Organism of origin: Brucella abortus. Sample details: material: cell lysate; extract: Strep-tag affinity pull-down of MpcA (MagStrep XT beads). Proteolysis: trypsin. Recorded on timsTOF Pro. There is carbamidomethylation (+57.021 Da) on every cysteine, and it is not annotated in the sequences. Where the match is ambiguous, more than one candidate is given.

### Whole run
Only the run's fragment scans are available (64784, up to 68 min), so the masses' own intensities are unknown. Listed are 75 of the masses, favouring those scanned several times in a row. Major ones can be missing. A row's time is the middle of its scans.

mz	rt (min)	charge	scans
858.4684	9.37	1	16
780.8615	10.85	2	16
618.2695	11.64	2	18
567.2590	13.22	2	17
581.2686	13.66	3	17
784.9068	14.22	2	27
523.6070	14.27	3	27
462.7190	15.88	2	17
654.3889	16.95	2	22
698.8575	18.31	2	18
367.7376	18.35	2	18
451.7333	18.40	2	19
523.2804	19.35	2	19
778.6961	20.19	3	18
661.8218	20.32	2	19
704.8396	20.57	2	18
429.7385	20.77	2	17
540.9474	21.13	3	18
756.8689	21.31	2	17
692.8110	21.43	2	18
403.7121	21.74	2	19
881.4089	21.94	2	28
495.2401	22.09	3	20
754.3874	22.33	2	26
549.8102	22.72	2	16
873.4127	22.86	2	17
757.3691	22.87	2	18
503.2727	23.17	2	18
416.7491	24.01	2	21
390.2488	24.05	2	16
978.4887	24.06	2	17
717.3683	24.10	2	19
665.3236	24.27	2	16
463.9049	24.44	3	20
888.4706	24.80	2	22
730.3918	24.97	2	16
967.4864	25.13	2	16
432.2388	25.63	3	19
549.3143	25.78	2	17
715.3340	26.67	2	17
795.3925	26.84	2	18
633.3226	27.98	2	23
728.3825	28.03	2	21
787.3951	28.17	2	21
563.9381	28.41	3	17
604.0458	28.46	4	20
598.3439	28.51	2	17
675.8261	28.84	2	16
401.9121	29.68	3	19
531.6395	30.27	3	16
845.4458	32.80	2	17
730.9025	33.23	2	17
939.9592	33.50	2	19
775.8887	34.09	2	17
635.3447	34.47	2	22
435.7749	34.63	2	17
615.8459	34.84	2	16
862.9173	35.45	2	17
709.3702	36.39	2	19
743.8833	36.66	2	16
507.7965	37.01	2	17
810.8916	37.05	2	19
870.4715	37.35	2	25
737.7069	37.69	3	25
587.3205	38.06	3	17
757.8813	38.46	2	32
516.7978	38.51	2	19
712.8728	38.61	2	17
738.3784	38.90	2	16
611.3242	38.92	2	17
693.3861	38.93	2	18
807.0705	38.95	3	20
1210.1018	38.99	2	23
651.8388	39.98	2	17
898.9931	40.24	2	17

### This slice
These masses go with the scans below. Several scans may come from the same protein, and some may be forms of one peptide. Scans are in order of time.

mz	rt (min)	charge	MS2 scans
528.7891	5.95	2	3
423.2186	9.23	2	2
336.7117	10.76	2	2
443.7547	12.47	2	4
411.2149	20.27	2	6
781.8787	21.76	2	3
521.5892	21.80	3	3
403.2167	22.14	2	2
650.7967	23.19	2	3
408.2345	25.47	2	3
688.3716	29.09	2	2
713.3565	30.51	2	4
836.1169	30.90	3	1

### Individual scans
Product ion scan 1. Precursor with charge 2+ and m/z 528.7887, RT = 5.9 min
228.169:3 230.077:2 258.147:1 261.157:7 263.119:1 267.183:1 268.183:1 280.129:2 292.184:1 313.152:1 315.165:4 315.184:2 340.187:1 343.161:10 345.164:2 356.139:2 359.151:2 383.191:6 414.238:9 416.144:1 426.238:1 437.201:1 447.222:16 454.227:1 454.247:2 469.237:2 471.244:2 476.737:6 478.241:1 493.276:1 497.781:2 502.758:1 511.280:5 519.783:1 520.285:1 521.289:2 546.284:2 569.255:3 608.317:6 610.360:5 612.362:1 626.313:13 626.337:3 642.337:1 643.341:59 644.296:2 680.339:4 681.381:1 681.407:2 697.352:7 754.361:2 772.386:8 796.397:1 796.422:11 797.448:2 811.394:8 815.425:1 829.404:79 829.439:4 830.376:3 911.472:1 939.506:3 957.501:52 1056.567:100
Rank 1: VKGEPVADNK
ID confidence: confident, 99%
Peak annotations: 261.157 is y2 | 447.222 is y4 | 546.284 is y5 | 643.341 is y6 | 772.386 is y7 | 829.404 is y8 | 957.501 is y9 | 228.169 is b2 | 414.238 is b4 | 511.280 is b5 | 610.360 is b6 | 681.381 is b7 | 796.422 is b8 | 359.151 is y3-NH3 | 626.313 is y6-NH3 | 754.361 is y7-H2O | 811.394 is y8-H2O | 939.506 is y9-H2O | 267.183 is b3-H2O | 493.276 is b5-H2O | 519.783 is precursor-H2O++ | 520.285 is precursor-NH3++ | 1056.567 is precursor | 230.077 is int DN | 315.165 is int KGE | 383.191 is int GEPV

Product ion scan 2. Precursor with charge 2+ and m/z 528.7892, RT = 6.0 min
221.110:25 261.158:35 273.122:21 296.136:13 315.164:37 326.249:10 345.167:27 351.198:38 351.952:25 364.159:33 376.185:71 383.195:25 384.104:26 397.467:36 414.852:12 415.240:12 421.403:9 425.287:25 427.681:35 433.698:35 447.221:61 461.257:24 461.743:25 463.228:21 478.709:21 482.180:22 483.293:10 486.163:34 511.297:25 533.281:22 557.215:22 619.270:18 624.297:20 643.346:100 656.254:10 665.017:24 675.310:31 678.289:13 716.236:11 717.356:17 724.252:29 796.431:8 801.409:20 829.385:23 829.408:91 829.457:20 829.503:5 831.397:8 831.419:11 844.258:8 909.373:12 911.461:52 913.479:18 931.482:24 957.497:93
Same precursor as scan 1 and at about the same time. The peaks in common include that scan's b8, y2, y4, y6, y8 and y9.
Rank 1: VKGEPVADNK
ID confidence: confident, 99%
Peak annotations: 261.158 is y2 | 376.185 is y3 | 447.221 is y4 | 643.346 is y6 | 829.408 is y8 | 957.497 is y9 | 511.297 is b5 | 796.431 is b8 | 483.293 is a5 | 383.195 is int GEPV

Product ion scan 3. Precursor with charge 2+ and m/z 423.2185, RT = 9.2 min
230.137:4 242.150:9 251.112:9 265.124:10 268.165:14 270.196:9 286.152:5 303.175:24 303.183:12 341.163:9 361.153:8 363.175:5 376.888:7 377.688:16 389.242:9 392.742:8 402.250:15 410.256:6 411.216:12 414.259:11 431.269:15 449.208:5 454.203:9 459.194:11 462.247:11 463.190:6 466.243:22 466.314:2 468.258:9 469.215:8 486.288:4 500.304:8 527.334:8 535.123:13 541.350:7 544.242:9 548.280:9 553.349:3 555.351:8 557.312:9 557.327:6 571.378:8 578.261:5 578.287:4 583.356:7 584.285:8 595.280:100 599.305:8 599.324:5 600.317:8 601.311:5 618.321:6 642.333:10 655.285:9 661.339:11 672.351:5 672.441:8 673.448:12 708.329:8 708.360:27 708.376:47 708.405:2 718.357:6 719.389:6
Rank 1: HLEYGAR
ID confidence: confident, 98%
Peak annotations: 303.175 is y3 | 466.243 is y4 | 595.280 is y5 | 708.360 is y6 | 286.152 is y3-NH3 | 449.208 is y4-NH3 | 578.261 is y5-NH3

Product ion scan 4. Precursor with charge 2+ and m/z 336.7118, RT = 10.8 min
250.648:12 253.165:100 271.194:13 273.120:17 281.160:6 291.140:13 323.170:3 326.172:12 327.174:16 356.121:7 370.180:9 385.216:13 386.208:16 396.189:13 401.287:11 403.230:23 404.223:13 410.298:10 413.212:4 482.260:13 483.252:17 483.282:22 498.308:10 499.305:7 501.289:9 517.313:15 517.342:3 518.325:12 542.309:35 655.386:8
Rank 1: LRAGGAK
ID confidence: doubtful, 20%
Not ruled out: IRAGGAK - doubtful, 20%
Peak annotations under the best match: 403.230 is y5 | 386.208 is y5-NH3 | 542.309 is y6-NH3 | 253.165 is b2-NH3

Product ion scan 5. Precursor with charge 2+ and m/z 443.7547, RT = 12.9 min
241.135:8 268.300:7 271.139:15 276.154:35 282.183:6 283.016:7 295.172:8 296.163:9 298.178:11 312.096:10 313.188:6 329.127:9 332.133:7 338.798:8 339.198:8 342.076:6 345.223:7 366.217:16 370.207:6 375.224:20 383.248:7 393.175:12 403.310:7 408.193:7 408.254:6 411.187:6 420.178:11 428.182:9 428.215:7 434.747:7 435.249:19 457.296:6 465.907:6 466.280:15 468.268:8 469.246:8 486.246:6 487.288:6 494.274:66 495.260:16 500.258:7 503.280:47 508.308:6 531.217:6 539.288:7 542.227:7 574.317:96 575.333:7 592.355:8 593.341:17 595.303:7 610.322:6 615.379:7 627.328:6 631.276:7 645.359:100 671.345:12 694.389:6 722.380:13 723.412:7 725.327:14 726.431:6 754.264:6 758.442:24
Rank 1: QLAAQVEK
ID confidence: confident, 99%
Peak annotations: 276.154 is y2 | 375.224 is y3 | 503.280 is y4 | 574.317 is y5 | 645.359 is y6 | 758.442 is y7 | 313.188 is b3 | 486.246 is y4-NH3 | 295.172 is b3-H2O | 296.163 is b3-NH3 | 366.217 is b4-H2O | 494.274 is b5-H2O | 495.260 is b5-NH3 | 593.341 is b6-H2O | 722.380 is b7-H2O | 434.747 is precursor-H2O++ | 271.139 is int AAQ | 370.207 is int AAQV | 428.215 is int AQVE

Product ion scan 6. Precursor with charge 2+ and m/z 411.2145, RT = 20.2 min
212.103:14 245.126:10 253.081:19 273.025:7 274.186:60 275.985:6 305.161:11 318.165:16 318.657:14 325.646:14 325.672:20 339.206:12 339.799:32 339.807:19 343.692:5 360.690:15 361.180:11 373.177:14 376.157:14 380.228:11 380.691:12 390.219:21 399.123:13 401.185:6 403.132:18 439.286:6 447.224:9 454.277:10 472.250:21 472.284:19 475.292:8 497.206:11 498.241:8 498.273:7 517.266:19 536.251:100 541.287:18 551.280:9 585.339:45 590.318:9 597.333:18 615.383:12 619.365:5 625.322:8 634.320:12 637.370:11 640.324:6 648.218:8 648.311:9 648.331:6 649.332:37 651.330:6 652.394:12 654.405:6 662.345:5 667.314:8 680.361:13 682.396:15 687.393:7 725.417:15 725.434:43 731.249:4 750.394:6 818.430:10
Rank 1: ATLM(ox)DVR
ID confidence: confident, 98%
Peak annotations: 274.186 is y2 | 536.251 is y4 | 649.332 is y5 | 750.394 is y6 | 472.250 is y4-CH4SO | 585.339 is y5-CH4SO | 376.157 is int LM(ox)D

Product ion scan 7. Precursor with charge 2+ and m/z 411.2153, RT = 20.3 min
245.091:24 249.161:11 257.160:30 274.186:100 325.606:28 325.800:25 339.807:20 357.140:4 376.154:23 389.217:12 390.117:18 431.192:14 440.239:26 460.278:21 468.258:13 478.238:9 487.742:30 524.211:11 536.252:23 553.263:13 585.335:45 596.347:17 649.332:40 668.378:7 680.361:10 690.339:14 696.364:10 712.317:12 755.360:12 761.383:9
Same precursor as scan 6 and at about the same time. Recurring here: that scan's y2, y4 and y5.
Rank 1: ATLM(ox)DVR
ID confidence: confident, 99%
Peak annotations: 274.186 is y2 | 389.217 is y3 | 536.252 is y4 | 649.332 is y5 | 257.160 is y2-NH3 | 585.335 is y5-CH4SO | 376.154 is int LM(ox)D

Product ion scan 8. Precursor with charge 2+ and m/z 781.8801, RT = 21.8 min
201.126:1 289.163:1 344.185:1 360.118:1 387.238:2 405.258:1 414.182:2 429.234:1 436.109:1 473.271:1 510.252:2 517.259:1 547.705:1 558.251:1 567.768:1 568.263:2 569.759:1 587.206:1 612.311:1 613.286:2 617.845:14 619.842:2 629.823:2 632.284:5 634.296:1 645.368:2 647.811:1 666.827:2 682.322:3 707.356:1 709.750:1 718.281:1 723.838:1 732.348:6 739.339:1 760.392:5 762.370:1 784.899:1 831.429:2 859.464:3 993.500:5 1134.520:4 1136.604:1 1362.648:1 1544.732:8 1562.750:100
Rank 1: VTVEDCVDKVENR
ID confidence: confident, 99%
Peak annotations: 289.163 is y2 | 645.368 is y5 | 760.392 is y6 | 859.464 is y7 | 510.252 is y8++ | 1134.520 is y9 | 567.768 is y9++ | 632.284 is y10++ | 1362.648 is y11 | 732.348 is y12++ | 201.126 is b2 | 429.234 is b4 | 723.838 is y12-NH3++ | 1562.750 is precursor

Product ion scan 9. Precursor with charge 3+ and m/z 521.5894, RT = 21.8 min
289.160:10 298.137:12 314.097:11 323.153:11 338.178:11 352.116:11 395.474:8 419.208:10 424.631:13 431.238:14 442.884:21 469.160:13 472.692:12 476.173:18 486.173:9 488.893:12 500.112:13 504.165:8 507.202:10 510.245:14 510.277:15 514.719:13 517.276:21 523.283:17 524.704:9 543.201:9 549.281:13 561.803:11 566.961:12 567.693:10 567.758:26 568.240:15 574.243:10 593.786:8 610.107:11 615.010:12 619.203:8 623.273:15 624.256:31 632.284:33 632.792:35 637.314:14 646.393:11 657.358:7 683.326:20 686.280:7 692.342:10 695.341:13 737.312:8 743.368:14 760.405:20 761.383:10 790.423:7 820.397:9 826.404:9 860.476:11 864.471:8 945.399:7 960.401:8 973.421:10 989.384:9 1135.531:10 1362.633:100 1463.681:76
The same neutral mass as scan 8, in a different charge state and at about the same time. Recurring here: that scan's y2, y6, y8++, y9++, y10++ and y11.
Rank 1: VTVEDCVDKVENR
ID confidence: confident, 99%
Peak annotations: 289.160 is y2 | 517.276 is y4 | 760.405 is y6 | 510.245 is y8++ | 567.758 is y9++ | 632.284 is y10++ | 1362.633 is y11 | 1463.681 is y12 | 743.368 is y6-NH3 | 623.273 is y10-H2O++ | 686.280 is b6-H2O

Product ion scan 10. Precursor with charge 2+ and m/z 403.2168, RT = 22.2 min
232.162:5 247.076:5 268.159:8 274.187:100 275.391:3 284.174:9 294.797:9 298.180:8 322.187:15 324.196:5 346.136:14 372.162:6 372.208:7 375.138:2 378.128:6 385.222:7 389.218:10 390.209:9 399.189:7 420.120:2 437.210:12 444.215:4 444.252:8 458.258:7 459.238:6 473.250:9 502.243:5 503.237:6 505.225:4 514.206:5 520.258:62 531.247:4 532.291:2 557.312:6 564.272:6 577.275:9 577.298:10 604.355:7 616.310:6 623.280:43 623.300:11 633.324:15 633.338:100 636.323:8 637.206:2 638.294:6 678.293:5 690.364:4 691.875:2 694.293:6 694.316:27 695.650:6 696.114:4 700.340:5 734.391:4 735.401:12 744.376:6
Against scan 6, this peptide measures about 16.00 Da lighter. Recurring here: that scan's y2. Shifted by that mass: scan 6's y4 to 520.258, y5 to 633.338, y6 to 734.391.
Rank 1: ATLMDVR
ID confidence: confident, 99%
Peak annotations: 274.187 is y2 | 389.218 is y3 | 520.258 is y4 | 633.338 is y5 | 734.391 is y6 | 502.243 is y4-H2O | 503.237 is y4-NH3 | 616.310 is y5-NH3 | 247.076 is int MD

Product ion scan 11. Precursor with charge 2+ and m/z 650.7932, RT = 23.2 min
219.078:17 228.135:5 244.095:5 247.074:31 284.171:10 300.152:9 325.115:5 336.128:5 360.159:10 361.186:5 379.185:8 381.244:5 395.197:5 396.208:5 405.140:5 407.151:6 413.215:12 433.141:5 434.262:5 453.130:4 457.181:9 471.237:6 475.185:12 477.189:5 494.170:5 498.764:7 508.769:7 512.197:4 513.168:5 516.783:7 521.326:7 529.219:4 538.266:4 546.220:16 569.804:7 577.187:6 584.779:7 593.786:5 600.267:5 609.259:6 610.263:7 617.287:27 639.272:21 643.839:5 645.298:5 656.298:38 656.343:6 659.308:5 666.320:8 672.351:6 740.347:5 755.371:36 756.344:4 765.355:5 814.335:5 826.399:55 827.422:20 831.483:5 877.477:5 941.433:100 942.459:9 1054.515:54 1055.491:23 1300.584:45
Rank 1: DMLDAVQDEHK
ID confidence: confident, 99%
Peak annotations: 284.171 is y2 | 413.215 is y3 | 656.298 is y5 | 755.371 is y6 | 826.399 is y7 | 941.433 is y8 | 1054.515 is y9 | 247.074 is b2 | 360.159 is b3 | 475.185 is b4 | 546.220 is b5 | 645.298 is b6 | 395.197 is y3-H2O | 639.272 is y5-NH3 | 457.181 is b4-H2O | 219.078 is a2 | 1300.584 is precursor | 228.135 is int VQ | 300.152 is int LDA

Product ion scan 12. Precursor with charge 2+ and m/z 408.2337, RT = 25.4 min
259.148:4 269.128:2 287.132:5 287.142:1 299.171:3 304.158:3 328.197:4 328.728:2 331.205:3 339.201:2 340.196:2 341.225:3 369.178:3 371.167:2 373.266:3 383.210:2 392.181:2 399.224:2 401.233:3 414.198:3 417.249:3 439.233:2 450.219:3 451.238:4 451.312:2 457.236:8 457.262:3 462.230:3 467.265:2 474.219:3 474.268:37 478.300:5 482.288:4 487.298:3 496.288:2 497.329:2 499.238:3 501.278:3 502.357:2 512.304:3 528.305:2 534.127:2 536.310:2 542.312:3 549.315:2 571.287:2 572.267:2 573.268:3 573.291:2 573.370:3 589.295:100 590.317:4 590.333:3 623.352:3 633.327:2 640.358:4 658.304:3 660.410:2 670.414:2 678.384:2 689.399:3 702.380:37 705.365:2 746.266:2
Rank 1: LLDGLER
ID confidence: confident, 99%
Peak annotations: 417.249 is y3 | 474.268 is y4 | 589.295 is y5 | 702.380 is y6 | 399.224 is b4 | 512.304 is b5 | 287.132 is y2-NH3 | 457.236 is y4-NH3 | 571.287 is y5-H2O | 572.267 is y5-NH3

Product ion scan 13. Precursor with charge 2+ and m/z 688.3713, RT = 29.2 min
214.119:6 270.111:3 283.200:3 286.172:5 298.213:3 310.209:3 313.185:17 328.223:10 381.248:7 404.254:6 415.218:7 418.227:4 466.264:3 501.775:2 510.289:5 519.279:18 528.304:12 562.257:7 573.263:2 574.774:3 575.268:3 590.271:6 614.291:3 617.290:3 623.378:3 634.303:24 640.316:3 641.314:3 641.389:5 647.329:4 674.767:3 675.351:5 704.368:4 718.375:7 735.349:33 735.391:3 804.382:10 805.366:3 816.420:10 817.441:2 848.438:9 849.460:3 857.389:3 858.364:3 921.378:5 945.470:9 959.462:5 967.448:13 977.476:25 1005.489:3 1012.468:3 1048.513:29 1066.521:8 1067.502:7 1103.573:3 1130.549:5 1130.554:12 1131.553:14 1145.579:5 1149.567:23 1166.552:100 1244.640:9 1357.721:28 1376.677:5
Rank 1: no reliable match

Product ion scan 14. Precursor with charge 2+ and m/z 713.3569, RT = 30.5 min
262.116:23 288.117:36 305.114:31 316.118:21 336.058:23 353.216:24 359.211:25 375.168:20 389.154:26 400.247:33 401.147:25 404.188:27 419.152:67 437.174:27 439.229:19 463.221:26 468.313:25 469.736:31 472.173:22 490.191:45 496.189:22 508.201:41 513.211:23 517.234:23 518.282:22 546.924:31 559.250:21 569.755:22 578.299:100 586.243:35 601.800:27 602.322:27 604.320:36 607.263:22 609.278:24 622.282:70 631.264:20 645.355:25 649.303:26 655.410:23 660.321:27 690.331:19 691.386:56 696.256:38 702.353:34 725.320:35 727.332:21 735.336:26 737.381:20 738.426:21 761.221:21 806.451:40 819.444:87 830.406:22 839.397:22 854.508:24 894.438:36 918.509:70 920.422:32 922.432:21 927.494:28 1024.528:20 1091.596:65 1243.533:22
Rank 1: no peptide assigned

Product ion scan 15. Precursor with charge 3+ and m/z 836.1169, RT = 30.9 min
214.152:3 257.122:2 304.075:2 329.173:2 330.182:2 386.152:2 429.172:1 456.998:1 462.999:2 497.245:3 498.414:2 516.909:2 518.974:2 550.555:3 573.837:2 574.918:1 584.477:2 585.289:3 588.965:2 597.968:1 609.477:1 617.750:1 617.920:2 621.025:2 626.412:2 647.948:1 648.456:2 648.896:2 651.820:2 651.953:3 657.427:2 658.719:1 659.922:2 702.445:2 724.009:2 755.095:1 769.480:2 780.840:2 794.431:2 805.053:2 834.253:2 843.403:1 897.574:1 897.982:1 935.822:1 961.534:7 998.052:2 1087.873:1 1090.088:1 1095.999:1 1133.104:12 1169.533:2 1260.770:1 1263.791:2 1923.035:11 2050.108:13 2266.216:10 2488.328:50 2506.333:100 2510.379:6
Rank 1: QISQGAPITVDRDNDKNPVVALR
ID confidence: tentative, 55%
Peak annotations: 961.534 is y17++ | 2050.108 is y19 | 1133.104 is y21++ | 585.289 is b6 | 497.245 is b5-NH3 | 214.152 is a2 | 2506.333 is precursor

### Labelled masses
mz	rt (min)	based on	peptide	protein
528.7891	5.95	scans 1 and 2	VKGEPVADNK	yajC
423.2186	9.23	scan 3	HLEYGAR	Transcriptional regulator, GntR family (Q57A59)
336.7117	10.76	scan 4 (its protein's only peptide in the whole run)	LRAGGAK (only a guess)	Uncharacterized protein (Q579V4), if the peptide is right (rests on one peptide)
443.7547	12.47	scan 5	QLAAQVEK	Transcriptional regulator, MarR family (Q57B91)
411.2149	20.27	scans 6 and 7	ATLM(ox)DVR	yajC
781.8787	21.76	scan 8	VTVEDCVDKVENR	rpoZ
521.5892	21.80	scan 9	VTVEDCVDKVENR	rpoZ
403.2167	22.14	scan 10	ATLMDVR	yajC
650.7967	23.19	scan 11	DMLDAVQDEHK	Transcriptional regulator, GntR family (Q57A59)
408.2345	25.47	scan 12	LLDGLER	Transcriptional regulator, MarR family (Q57B91)
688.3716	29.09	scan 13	unlabelled	-
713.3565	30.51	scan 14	unlabelled	-
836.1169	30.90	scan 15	QISQGAPITVDRDNDKNPVVALR (uncertain)	rpoZ, if the peptide is right

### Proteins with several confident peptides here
- Scans 1, 2, 6, 7 and 10: 2 peptides of Sec translocon accessory complex subunit YajC (yajC, P0C120). These scans cover residues 95-111 of its 113 residues.
- Scans 3 and 11: 2 peptides of Transcriptional regulator, GntR family (BruAb2_0023, Q57A59). These scans cover residues 174-180 and 196-206 of its 246 residues.
- Scans 5 and 12: 2 peptides of Transcriptional regulator, MarR family (BruAb1_1776, Q57B91). These scans cover residues 116-122 and 148-155 of its 191 residues.